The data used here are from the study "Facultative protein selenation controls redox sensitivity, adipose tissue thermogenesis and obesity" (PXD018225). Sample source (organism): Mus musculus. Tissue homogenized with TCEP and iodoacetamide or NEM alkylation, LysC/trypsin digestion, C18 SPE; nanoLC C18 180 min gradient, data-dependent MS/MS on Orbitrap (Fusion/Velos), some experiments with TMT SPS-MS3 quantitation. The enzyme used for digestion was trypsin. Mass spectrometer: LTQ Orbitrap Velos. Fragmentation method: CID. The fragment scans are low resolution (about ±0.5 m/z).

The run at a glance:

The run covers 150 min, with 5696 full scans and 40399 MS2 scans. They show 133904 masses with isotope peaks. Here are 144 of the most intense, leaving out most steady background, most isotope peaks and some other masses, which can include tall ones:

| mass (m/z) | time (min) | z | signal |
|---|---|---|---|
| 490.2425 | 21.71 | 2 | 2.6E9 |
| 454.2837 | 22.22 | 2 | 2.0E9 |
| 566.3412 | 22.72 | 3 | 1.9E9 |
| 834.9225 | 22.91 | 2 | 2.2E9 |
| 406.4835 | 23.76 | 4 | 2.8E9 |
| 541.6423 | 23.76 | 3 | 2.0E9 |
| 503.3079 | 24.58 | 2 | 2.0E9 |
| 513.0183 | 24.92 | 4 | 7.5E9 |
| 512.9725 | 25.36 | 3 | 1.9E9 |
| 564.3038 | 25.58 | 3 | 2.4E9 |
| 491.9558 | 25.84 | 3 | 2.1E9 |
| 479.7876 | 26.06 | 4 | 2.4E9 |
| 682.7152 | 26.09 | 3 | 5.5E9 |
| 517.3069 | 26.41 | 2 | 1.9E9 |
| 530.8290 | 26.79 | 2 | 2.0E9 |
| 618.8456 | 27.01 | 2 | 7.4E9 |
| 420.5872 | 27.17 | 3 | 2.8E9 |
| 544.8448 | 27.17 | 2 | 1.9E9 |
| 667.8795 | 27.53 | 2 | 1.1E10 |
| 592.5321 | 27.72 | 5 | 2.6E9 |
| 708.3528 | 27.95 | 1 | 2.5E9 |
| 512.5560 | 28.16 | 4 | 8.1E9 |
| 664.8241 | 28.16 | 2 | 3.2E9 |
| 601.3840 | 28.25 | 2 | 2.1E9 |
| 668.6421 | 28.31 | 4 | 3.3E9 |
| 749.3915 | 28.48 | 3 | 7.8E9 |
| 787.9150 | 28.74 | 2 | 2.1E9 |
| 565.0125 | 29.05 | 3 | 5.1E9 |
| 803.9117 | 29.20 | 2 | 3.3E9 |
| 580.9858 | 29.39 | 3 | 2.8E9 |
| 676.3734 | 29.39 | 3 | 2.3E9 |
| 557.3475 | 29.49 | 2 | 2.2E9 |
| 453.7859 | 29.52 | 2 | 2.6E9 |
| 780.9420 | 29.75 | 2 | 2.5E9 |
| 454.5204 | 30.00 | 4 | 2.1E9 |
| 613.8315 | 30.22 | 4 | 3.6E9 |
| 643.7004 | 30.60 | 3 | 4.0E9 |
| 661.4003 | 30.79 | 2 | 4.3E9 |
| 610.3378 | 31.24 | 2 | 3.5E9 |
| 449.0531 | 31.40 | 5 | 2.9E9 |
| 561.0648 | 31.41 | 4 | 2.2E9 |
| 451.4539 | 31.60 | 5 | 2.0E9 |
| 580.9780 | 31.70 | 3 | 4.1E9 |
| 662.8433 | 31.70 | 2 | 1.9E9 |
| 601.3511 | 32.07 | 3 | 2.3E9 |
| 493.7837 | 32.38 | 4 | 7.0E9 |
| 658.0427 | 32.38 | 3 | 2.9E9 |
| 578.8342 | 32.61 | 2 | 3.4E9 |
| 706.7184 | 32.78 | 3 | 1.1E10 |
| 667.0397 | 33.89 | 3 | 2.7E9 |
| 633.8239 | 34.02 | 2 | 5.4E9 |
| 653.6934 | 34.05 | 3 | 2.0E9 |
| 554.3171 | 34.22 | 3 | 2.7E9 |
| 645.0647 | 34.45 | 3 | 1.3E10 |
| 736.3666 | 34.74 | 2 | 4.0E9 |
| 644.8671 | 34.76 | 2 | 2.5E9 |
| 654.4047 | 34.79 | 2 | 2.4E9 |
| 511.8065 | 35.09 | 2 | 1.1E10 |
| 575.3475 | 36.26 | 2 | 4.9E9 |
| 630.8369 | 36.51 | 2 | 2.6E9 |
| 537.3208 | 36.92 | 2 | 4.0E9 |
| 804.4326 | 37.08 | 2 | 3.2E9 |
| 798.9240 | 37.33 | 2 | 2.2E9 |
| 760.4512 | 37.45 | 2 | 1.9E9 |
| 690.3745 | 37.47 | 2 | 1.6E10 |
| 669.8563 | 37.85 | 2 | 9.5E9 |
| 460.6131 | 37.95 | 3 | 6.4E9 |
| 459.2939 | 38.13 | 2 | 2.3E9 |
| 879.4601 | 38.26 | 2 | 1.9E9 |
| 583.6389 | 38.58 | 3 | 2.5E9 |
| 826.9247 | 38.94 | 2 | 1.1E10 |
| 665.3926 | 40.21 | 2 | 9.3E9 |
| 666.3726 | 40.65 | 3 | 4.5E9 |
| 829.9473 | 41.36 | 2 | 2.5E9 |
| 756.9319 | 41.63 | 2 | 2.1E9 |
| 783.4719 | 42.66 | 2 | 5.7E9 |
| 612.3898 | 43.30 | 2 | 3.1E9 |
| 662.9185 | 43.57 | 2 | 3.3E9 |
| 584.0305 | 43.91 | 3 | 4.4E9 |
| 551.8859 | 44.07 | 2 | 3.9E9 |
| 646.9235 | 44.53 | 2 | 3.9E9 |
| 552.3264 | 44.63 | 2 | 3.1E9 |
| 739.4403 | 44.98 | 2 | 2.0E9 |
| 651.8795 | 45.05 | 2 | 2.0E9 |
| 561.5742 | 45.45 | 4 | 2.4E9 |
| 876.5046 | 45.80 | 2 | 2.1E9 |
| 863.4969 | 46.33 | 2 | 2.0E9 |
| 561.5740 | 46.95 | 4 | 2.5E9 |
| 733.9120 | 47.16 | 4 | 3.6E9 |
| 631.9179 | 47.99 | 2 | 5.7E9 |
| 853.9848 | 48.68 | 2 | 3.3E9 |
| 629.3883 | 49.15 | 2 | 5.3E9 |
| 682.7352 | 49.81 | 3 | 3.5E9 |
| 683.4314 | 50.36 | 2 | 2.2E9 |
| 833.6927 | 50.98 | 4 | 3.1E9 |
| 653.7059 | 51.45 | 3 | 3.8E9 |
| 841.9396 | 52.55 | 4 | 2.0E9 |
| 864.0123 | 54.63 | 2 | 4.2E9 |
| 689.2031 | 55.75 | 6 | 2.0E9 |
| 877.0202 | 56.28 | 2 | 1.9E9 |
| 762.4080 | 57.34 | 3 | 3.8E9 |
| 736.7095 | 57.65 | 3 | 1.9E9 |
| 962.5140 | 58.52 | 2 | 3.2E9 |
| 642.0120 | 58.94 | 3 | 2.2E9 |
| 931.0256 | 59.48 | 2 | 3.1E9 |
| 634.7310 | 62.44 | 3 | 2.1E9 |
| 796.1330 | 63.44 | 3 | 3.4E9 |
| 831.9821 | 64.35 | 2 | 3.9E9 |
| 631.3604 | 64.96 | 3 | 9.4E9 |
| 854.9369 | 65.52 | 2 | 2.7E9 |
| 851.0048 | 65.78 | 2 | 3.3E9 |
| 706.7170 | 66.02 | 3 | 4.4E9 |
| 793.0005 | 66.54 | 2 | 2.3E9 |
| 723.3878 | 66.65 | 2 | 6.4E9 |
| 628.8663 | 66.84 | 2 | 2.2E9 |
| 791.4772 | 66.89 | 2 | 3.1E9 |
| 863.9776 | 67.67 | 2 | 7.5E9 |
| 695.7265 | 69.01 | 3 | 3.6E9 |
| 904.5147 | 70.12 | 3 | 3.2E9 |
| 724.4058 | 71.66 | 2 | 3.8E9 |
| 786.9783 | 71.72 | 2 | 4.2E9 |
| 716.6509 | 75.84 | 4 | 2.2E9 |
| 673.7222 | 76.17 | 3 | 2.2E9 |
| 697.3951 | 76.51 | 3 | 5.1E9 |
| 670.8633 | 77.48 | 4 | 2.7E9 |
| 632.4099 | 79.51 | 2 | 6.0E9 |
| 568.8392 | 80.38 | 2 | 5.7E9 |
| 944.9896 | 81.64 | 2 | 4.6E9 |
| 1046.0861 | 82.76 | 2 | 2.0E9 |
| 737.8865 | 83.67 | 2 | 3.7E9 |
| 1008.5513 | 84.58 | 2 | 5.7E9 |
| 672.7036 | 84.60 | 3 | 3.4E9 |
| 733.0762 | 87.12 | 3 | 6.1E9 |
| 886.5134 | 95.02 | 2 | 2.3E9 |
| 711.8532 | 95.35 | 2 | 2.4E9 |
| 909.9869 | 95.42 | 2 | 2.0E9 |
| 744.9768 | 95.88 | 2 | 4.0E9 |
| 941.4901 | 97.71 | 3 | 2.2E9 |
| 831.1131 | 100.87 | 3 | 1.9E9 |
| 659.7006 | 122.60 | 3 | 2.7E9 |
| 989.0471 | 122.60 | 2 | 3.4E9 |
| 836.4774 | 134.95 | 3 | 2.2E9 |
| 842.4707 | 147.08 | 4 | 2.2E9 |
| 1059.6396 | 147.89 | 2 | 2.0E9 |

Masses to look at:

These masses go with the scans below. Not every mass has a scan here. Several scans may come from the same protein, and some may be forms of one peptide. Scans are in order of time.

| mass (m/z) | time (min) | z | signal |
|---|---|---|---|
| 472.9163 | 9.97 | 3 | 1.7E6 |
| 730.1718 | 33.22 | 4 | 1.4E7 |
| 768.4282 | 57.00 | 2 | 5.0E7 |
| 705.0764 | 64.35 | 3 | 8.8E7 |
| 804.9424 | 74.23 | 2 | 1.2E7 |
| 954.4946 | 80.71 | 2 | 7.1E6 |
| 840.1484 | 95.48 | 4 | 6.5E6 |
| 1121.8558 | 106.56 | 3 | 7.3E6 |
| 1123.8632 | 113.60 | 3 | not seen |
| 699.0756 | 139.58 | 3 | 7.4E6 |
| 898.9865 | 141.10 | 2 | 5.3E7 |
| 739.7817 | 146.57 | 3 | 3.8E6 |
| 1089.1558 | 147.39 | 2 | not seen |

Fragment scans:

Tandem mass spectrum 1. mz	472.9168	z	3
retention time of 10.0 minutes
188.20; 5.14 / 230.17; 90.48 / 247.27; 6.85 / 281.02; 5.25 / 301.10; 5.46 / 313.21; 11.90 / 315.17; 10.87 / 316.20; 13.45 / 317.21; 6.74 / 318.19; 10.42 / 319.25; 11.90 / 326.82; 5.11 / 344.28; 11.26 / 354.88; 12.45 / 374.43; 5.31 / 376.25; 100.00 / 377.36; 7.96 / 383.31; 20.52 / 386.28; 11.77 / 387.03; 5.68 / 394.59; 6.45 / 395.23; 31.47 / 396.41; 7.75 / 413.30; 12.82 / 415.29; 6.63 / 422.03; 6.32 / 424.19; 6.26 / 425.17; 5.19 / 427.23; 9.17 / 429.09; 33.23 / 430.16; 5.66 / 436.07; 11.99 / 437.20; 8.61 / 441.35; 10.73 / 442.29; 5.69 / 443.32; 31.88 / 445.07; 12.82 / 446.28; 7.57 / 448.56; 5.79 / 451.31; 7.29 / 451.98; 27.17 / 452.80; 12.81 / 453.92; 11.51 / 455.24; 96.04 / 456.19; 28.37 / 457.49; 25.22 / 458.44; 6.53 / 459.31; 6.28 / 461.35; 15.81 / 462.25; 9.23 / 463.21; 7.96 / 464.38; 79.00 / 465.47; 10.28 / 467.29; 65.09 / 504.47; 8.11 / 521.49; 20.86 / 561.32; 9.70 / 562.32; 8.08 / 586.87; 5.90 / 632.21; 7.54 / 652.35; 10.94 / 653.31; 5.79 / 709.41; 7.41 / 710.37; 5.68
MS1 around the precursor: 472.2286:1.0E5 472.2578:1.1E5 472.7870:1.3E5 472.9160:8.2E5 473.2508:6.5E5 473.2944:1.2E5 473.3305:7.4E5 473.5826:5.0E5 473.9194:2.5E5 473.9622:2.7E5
Ranked matches: not identified

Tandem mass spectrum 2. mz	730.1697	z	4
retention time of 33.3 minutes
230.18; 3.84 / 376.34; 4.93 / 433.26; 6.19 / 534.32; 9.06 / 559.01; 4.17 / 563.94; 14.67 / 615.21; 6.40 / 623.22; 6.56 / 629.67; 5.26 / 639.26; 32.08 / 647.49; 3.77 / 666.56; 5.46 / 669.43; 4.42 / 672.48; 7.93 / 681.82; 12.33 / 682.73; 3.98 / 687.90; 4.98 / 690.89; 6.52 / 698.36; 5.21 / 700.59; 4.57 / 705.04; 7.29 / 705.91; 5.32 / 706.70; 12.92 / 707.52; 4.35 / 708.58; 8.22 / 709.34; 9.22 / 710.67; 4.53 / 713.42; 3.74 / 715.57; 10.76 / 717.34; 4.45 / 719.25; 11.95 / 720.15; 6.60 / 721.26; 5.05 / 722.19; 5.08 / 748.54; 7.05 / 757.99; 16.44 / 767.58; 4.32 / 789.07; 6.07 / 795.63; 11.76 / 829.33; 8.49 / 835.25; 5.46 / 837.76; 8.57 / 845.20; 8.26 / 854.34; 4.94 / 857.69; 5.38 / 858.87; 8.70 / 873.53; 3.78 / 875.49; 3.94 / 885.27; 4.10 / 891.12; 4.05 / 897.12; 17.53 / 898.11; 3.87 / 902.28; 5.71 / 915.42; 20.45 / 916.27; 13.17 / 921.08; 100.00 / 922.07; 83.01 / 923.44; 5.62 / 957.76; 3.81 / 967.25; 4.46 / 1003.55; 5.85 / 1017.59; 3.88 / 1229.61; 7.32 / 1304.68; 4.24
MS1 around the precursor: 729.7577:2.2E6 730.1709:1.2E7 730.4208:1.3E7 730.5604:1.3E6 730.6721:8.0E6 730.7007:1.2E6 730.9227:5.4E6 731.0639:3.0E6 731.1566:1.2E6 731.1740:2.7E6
Ranked matches:
#1 [TMT6plex]-NATIK[TMT6plex]EESK[TMT6plex]PEQC[Nethylmaleimide]LTGK[TMT6plex]	high
Peak assignments: {"376.34": "y1", "433.26": "y2", "534.32": "y3", "647.49": "y4", "875.49": "y5", "1003.55": "y6", "1229.61": "y8", "837.76": "y10++", "902.28": "y11++", "858.87": "y16+++", "666.56": "b8++", "845.20": "b9++", "563.94": "b9+++", "639.26": "b11+++", "681.82": "b12+++", "757.99": "b13+++ or y13-H2O+++", "795.63": "b14+++ or y14-H2O+++"}

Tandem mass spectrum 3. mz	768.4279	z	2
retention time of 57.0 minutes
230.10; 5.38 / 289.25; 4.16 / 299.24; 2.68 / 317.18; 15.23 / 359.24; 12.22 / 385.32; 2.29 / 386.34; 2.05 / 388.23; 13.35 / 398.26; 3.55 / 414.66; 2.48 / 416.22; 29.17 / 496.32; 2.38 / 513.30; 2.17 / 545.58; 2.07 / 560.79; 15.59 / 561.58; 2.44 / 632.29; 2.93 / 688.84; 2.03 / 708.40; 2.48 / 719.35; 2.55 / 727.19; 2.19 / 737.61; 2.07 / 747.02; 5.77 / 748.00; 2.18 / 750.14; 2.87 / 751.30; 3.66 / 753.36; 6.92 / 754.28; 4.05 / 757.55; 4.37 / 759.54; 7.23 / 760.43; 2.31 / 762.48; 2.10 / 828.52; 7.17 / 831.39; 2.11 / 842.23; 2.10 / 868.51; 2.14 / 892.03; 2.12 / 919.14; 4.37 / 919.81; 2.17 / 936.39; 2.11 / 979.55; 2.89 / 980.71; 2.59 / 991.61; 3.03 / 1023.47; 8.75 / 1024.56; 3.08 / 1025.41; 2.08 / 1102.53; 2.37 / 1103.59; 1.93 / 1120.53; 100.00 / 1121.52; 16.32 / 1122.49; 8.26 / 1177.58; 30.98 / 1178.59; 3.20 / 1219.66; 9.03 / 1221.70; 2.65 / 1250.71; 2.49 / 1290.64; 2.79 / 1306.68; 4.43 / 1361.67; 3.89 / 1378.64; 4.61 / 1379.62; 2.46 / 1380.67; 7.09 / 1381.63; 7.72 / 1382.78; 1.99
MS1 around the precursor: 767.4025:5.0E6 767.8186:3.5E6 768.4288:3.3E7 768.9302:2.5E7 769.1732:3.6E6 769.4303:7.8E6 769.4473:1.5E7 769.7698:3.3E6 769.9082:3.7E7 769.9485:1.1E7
Ranked matches:
#1 [TMT6plex]-SVPPFAYADIAR	high
Peak assignments: {"359.24": "y3", "708.40": "y6", "1023.47": "y9", "1120.53": "y10", "560.79": "y10++", "1219.66": "y11", "317.18": "b1", "416.22": "b2", "513.30": "b3", "757.55": "b5", "828.52": "b6", "991.61": "b7", "1177.58": "b9", "1290.64": "b10", "1361.67": "b11", "1102.53": "y10-H2O", "398.26": "b2-H2O", "289.25": "a1", "388.23": "a2", "759.54": "precursor-H2O++", "1024.56": "y9 isotope", "1121.52": "y10 isotope", "1178.59": "b9 isotope"}

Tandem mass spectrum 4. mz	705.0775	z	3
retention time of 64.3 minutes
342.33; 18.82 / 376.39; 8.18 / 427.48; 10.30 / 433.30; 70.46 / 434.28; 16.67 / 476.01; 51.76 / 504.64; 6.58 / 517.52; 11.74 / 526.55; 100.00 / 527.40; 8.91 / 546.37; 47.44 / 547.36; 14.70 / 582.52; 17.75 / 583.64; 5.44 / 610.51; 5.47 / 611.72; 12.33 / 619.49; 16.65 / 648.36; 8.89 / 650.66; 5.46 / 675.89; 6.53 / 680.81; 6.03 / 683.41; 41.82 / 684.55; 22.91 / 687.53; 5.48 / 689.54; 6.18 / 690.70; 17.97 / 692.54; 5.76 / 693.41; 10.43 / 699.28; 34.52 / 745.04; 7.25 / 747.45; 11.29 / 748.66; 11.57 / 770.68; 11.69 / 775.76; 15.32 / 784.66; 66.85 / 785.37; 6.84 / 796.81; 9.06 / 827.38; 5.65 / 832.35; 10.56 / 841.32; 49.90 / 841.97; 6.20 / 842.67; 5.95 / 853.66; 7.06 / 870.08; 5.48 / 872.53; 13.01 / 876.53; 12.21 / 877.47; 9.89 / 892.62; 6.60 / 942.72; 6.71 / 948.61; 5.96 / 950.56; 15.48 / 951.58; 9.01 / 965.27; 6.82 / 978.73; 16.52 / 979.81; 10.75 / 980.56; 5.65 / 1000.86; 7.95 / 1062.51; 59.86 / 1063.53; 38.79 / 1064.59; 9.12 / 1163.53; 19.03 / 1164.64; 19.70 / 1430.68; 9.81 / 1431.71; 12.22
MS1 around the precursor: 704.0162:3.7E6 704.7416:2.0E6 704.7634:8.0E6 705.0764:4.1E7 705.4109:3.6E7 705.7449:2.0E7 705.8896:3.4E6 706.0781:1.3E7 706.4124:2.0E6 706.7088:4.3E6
Ranked matches:
#1 [TMT6plex]-TGFIVEADTPGIHIGK[TMT6plex]	high
Peak assignments: {"376.39": "y1", "433.30": "y2", "546.37": "y3", "683.41": "y4", "342.33": "y4++", "853.66": "y6", "427.48": "y6++", "950.56": "y7", "476.01": "y7++", "526.55": "y8++", "619.49": "y10++", "648.36": "b4", "747.45": "b5", "876.53": "b6", "1062.51": "b8", "1163.53": "b9", "582.52": "b9++", "1430.68": "b12", "784.66": "b13++", "841.32": "b14++", "517.52": "y8-H2O++", "610.51": "y10-H2O++", "699.28": "precursor-H2O+++", "434.28": "y2 isotope", "547.36": "y3 isotope", "684.55": "y4 isotope", "951.58": "y7 isotope", "1063.53": "b8 isotope"}

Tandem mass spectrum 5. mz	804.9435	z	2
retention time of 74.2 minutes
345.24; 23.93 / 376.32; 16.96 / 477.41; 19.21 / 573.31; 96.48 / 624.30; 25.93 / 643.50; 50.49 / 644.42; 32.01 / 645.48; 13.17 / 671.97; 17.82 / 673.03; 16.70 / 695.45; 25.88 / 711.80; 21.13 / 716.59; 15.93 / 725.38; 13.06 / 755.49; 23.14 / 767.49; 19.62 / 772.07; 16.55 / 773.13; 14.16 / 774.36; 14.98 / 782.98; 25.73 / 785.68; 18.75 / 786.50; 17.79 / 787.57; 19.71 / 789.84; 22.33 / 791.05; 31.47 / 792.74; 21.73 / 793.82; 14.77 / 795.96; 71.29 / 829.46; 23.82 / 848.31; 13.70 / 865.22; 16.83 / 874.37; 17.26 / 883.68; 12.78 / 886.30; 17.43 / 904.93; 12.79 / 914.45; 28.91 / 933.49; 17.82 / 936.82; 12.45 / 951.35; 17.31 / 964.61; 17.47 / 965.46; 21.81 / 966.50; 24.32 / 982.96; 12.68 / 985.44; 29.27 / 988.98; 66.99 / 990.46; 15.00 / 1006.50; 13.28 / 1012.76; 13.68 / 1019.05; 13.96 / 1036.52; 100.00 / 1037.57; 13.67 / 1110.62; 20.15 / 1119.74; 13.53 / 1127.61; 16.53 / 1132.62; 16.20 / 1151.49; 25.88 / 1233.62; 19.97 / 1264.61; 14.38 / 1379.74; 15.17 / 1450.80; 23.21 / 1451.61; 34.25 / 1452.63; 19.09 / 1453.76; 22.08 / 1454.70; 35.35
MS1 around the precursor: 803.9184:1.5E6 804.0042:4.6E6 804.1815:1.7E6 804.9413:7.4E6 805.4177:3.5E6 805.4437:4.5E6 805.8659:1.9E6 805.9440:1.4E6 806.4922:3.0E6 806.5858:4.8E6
Ranked matches:
#1 [TMT6plex]-DIDC[Nethylmaleimide]IAFTK[TMT6plex]	high
Peak assignments: {"376.32": "y1", "477.41": "y2", "624.30": "y3", "695.45": "y4", "1036.52": "y6", "1151.49": "y7", "1264.61": "y8", "345.24": "b1", "573.31": "b3", "914.45": "b5", "985.44": "b6", "1132.62": "b7", "1233.62": "b8", "795.96": "precursor-H2O++", "1037.57": "y6 isotope"}

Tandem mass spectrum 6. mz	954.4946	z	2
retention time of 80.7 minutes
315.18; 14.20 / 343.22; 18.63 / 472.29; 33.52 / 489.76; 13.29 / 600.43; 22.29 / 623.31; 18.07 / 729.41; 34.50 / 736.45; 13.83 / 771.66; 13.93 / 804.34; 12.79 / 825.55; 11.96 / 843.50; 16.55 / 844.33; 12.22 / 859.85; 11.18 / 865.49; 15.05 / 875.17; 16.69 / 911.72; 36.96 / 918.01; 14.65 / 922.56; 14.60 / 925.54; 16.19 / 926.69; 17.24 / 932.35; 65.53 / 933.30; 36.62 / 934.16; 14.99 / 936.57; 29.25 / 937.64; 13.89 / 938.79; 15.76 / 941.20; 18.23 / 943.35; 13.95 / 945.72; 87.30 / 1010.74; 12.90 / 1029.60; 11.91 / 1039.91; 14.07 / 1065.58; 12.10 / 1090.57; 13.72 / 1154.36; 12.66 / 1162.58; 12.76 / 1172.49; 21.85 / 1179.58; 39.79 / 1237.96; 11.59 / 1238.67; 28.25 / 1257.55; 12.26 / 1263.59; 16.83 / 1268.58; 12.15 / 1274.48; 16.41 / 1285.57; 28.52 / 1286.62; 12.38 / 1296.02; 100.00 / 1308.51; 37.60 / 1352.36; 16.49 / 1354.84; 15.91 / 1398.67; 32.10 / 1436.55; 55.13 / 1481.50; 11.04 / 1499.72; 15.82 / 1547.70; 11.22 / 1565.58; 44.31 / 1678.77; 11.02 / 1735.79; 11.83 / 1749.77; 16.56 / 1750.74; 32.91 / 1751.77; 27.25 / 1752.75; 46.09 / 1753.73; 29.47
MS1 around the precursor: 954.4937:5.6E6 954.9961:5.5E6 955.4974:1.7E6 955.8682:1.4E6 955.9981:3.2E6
Ranked matches:
#1 [TMT6plex]-LEQENC[Nethylmaleimide]TLLTSFR	high
Peak assignments: {"623.31": "y5", "736.45": "y6", "1065.58": "y8", "1179.58": "y9", "1308.51": "y10", "1436.55": "y11", "1565.58": "y12", "343.22": "b1", "472.29": "b2", "600.43": "b3", "729.41": "b4", "843.50": "b5", "1172.49": "b7", "1285.57": "b8", "1398.67": "b9", "1499.72": "b10", "1162.58": "y9-NH3", "1547.70": "y12-H2O", "1268.58": "b8-NH3", "315.18": "a1", "1257.55": "a8", "945.72": "precursor-H2O++", "1286.62": "b8 isotope"}

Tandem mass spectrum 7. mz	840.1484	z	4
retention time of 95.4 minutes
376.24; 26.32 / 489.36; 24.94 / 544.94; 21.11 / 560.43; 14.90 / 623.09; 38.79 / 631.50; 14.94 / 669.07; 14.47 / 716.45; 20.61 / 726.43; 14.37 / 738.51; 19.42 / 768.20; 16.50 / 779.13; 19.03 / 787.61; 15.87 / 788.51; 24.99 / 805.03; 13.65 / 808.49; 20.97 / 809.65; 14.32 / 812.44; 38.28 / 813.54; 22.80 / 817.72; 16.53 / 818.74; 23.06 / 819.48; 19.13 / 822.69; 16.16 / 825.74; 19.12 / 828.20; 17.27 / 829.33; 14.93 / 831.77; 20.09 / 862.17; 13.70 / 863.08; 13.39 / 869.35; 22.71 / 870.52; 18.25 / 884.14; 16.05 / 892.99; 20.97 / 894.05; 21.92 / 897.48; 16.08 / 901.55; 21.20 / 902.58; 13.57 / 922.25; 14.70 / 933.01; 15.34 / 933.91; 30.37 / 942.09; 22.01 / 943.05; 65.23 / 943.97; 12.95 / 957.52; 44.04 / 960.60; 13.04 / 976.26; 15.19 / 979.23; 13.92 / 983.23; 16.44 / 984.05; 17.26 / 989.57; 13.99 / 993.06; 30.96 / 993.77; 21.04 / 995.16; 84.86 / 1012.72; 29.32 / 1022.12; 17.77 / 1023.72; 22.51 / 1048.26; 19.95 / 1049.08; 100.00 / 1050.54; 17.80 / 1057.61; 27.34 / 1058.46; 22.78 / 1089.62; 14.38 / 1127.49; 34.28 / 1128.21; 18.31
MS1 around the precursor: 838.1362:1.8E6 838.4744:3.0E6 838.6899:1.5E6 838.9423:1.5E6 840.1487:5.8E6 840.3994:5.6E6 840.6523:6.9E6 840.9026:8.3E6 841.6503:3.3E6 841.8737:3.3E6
Ranked matches:
#1 [TMT6plex]-M[Oxidation]TEQPMMC[Nethylmaleimide]AYC[Nethylmaleimide]VTEPSAGSDVAAIK[TMT6plex]	very low
#2 [TMT6plex]-MTEQPMM[Oxidation]C[Nethylmaleimide]AYC[Nethylmaleimide]VTEPSAGSDVAAIK[TMT6plex]	very low
#3 [TMT6plex]-MTEQPM[Oxidation]MC[Nethylmaleimide]AYC[Nethylmaleimide]VTEPSAGSDVAAIK[TMT6plex]	very low
Localization is not certain.
Peak assignments (best match): {"376.24": "y1", "489.36": "y2", "560.43": "y3", "631.50": "y4", "989.57": "y8", "623.09": "y11++", "787.61": "y14++", "901.55": "y15++", "983.23": "y16++", "993.06": "b13++", "1057.61": "b14++"}

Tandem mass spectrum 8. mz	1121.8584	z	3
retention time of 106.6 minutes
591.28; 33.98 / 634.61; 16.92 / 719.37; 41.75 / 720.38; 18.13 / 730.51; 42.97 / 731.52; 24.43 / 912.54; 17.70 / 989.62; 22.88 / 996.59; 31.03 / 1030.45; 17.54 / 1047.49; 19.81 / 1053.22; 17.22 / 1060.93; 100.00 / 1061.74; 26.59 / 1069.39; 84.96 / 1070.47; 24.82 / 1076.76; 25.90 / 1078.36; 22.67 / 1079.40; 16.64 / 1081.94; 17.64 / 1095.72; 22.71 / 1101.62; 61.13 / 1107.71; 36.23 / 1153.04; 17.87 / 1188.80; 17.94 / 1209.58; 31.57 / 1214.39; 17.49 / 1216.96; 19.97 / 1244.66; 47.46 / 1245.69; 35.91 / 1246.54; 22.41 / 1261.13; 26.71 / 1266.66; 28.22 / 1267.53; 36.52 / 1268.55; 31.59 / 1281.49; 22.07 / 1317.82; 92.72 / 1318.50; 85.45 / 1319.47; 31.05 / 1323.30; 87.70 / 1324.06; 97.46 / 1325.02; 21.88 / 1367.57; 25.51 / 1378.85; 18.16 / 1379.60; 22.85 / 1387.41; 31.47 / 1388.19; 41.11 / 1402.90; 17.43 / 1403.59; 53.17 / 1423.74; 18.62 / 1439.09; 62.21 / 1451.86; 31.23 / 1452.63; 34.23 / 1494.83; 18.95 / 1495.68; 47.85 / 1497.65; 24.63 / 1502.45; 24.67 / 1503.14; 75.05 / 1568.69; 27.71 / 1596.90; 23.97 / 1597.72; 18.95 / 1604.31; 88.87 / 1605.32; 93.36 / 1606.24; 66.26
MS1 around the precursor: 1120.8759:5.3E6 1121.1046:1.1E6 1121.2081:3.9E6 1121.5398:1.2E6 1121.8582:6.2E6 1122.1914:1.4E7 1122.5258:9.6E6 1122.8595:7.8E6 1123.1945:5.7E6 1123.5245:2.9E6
Ranked matches:
#1 [TMT6plex]-MTEQPMMC[Nethylmaleimide]AYC[Nethylmaleimide]VTEPSAGSDVAAIK[TMT6plex] plus a sodium ion in place of a proton (+21.982 Da), site not determined	low
Peak assignments: {"730.51": "y5", "989.62": "y8", "1244.66": "y11", "912.54": "y15++", "1323.30": "y21++", "1387.41": "y22++", "1451.86": "y23++", "1502.45": "y24++", "591.28": "b3", "719.37": "b4", "1078.36": "b7", "1216.96": "b18++", "1317.82": "b20++", "1402.90": "b22++", "1494.83": "b24++", "720.38": "b4 isotope", "731.52": "y5 isotope", "1079.40": "b7 isotope", "1245.69": "y11 isotope"}

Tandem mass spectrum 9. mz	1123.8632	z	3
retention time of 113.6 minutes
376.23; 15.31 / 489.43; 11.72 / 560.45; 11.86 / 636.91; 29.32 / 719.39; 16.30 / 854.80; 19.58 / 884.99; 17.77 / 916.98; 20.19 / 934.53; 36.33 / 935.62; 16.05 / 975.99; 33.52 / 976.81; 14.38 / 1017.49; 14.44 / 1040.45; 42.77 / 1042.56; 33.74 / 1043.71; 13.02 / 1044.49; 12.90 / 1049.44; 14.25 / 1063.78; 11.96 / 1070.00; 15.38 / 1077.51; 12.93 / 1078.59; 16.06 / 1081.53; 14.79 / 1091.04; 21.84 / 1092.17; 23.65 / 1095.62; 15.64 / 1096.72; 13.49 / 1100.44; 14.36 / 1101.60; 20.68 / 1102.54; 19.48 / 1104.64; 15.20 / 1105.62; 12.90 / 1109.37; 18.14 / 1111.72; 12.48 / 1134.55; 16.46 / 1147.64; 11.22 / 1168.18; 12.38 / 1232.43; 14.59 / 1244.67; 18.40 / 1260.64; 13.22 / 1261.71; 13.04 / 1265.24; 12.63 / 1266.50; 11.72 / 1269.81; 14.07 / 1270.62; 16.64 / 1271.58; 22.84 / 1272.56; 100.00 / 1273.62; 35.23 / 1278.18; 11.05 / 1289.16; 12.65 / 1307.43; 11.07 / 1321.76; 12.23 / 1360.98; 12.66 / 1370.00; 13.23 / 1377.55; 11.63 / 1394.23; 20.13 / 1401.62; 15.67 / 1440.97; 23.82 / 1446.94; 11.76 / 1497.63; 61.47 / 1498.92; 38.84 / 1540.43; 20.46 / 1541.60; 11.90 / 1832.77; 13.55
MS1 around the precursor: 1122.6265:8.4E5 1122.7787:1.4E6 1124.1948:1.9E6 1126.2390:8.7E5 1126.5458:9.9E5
Ranked matches:
#1 [TMT6plex]-MTEQPMMC[Nethylmaleimide]AYC[Nethylmaleimide]VTEPSAGS[Formyl]DVAAIK[TMT6plex]	very low
Peak assignments: {"376.23": "y1", "489.43": "y2", "560.45": "y3", "1017.49": "y8", "1272.56": "y11", "636.91": "y11++", "1401.62": "y12", "719.39": "b4", "1078.59": "b7", "1377.55": "b9", "1540.43": "b10", "934.53": "b12++", "1049.44": "b14++", "1370.00": "b21++", "1440.97": "b23++", "1497.63": "b24++", "975.99": "b13-H2O++", "1040.45": "b14-H2O++", "1168.18": "b17-H2O++", "1360.98": "b21-H2O++", "1273.62": "y11 isotope", "1541.60": "b10 isotope"}

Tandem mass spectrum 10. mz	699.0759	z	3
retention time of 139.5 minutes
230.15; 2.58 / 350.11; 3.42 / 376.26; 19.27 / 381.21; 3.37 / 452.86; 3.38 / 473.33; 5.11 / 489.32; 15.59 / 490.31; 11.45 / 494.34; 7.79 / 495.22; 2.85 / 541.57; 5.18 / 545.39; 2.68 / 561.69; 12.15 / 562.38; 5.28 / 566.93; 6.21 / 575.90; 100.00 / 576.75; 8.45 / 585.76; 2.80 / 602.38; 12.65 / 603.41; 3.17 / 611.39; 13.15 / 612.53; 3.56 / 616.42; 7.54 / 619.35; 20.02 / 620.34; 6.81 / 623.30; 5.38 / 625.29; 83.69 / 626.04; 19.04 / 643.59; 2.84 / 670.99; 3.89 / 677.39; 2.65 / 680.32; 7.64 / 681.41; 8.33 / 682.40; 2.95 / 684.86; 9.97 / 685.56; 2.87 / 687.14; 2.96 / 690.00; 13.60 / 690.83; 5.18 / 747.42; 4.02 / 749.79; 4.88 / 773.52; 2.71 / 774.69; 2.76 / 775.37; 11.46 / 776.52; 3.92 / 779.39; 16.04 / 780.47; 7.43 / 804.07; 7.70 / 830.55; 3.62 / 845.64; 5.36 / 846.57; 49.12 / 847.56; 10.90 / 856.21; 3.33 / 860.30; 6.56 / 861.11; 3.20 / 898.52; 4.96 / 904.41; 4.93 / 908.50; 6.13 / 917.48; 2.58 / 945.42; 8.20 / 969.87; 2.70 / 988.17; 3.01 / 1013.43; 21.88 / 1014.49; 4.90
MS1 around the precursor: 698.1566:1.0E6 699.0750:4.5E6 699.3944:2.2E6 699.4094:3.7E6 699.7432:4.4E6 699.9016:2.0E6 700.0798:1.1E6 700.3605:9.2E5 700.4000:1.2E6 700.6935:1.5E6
Ranked matches:
#1 [TMT6plex]-LC[Nethylmaleimide]EVVDHVFPLLK[TMT6plex]	high
Peak assignments: {"376.26": "y1", "489.32": "y2", "602.38": "y3", "846.57": "y5", "473.33": "y6++", "898.52": "b5", "1013.43": "b6", "575.90": "b7++", "625.29": "b8++", "747.42": "b10++", "804.07": "b11++", "681.41": "y4-H2O", "690.00": "b9-H2O++ or y10-NH3++", "603.41": "y3 isotope", "847.56": "y5 isotope", "1014.49": "b6 isotope"}

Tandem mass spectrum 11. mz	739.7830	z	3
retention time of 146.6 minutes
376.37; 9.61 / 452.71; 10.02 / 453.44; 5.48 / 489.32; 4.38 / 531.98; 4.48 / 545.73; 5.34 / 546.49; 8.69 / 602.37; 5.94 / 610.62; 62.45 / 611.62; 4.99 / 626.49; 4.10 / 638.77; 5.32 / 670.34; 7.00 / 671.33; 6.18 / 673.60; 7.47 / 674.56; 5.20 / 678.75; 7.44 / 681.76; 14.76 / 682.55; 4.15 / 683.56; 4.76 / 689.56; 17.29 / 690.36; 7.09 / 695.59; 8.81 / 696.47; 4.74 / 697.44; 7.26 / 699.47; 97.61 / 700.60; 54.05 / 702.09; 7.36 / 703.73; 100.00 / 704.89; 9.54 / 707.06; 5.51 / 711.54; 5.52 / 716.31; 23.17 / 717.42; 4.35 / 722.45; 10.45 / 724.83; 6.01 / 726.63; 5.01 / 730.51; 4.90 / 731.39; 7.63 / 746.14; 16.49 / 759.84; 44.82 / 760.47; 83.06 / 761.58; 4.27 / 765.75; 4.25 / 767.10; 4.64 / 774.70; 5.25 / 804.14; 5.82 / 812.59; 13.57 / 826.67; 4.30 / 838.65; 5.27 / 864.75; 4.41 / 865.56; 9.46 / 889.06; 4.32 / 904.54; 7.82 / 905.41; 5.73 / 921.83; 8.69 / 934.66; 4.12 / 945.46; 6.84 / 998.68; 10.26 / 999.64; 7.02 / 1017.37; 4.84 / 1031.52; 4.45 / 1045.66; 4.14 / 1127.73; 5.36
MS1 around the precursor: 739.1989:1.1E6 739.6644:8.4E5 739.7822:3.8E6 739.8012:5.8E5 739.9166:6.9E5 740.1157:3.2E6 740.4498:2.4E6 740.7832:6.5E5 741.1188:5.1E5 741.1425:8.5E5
Ranked matches:
#1 [TMT6plex]-VVELPHWEWLPLLK[TMT6plex]	high
Peak assignments: {"376.37": "y1", "489.32": "y2", "602.37": "y3", "699.47": "y4", "812.59": "y5", "998.68": "y6", "1127.73": "y7", "904.54": "b6", "452.71": "b6++", "610.62": "b8++", "703.73": "b9++", "759.84": "b10++", "921.83": "b13++", "700.60": "y4 isotope", "905.41": "b6 isotope", "999.64": "y6 isotope"}

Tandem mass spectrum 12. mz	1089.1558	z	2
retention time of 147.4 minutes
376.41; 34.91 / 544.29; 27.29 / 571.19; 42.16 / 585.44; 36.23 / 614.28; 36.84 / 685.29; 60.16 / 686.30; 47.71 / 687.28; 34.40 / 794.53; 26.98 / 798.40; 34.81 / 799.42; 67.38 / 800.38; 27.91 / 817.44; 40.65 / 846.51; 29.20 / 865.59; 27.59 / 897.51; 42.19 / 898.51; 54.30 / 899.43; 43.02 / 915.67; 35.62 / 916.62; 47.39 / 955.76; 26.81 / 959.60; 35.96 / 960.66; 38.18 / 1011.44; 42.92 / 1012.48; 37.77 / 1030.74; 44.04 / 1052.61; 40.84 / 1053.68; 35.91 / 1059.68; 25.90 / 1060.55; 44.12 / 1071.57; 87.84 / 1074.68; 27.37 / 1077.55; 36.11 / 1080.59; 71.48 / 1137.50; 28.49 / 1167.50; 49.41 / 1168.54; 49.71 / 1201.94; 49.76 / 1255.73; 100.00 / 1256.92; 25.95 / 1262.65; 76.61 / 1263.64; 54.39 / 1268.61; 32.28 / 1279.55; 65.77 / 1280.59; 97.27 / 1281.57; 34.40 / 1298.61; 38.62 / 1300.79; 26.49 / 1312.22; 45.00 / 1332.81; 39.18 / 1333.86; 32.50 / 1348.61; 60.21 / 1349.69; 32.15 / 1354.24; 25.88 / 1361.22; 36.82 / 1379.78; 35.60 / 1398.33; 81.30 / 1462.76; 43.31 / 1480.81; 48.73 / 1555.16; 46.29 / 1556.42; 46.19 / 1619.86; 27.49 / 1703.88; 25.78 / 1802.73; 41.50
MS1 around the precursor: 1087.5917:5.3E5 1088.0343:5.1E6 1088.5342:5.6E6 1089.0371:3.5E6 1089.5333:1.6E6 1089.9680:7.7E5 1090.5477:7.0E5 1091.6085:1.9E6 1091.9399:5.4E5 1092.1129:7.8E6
Ranked matches:
#1 [TMT6plex]-NIQLFNTSDLISILK[TMT6plex]	high
Peak assignments: {"376.41": "y1", "915.67": "y6", "1030.74": "y7", "1332.81": "y10", "585.44": "b3", "959.60": "b6", "1060.55": "b7", "1262.65": "b9", "1703.88": "y13-NH3", "1263.64": "b9 isotope", "1333.86": "y10 isotope"}

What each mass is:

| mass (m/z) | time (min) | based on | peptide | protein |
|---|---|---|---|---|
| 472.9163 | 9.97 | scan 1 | unassigned | - |
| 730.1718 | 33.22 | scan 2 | [TMT6plex]-NATIK[TMT6plex]EESK[TMT6plex]PEQC[Nethylmaleimide]LTGK[TMT6plex] | Lpin1 |
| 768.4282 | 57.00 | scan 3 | [TMT6plex]-SVPPFAYADIAR | H6pd |
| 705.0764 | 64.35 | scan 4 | [TMT6plex]-TGFIVEADTPGIHIGK[TMT6plex] | Acadm |
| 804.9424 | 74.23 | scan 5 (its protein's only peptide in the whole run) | [TMT6plex]-DIDC[Nethylmaleimide]IAFTK[TMT6plex] | Osgep (rests on one peptide) |
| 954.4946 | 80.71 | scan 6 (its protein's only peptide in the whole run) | [TMT6plex]-LEQENC[Nethylmaleimide]TLLTSFR | Wdfy2 (rests on one peptide) |
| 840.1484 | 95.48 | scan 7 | [TMT6plex]-M[Oxidation]TEQPMMC[Nethylmaleimide]AYC[Nethylmaleimide]VTEPSAGSDVAAIK[TMT6plex] (site uncertain) | Acadm |
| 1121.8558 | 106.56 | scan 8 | [TMT6plex]-MTEQPMMC[Nethylmaleimide]AYC[Nethylmaleimide]VTEPSAGSDVAAIK[TMT6plex] with a sodium ion in place of a proton (+21.982 Da) (unlocalised) (only a guess) | Acadm, if the peptide is right |
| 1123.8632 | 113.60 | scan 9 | [TMT6plex]-MTEQPMMC[Nethylmaleimide]AYC[Nethylmaleimide]VTEPSAGS[Formyl]DVAAIK[TMT6plex] (only a guess) | Acadm, if the peptide is right |
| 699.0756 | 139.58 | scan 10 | [TMT6plex]-LC[Nethylmaleimide]EVVDHVFPLLK[TMT6plex] | Lpin1 |
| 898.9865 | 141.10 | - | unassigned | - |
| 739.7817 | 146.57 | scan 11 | [TMT6plex]-VVELPHWEWLPLLK[TMT6plex] | Fastkd5 |
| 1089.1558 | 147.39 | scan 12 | [TMT6plex]-NIQLFNTSDLISILK[TMT6plex] | Fastkd5 |

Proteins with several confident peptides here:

- Scans 2 and 10: 2 peptides of Phosphatidate phosphatase LPIN1 (Lpin1, Q91ZP3). These scans cover residues 595-611 and 876-888 of its 924 residues.
- Scans 4 and 7: 2 peptides of Medium-chain specific acyl-CoA dehydrogenase, mitochondrial (Acadm, P45952). These scans cover residues 149-173 and 220-235 of its 421 residues. Scans 8 and 9 may belong here too.
- Scans 11 and 12: 2 peptides of FAST kinase domain-containing protein 5, mitochondrial (Fastkd5, Q7TMV3). These scans cover residues 196-210 and 730-743 of its 762 residues.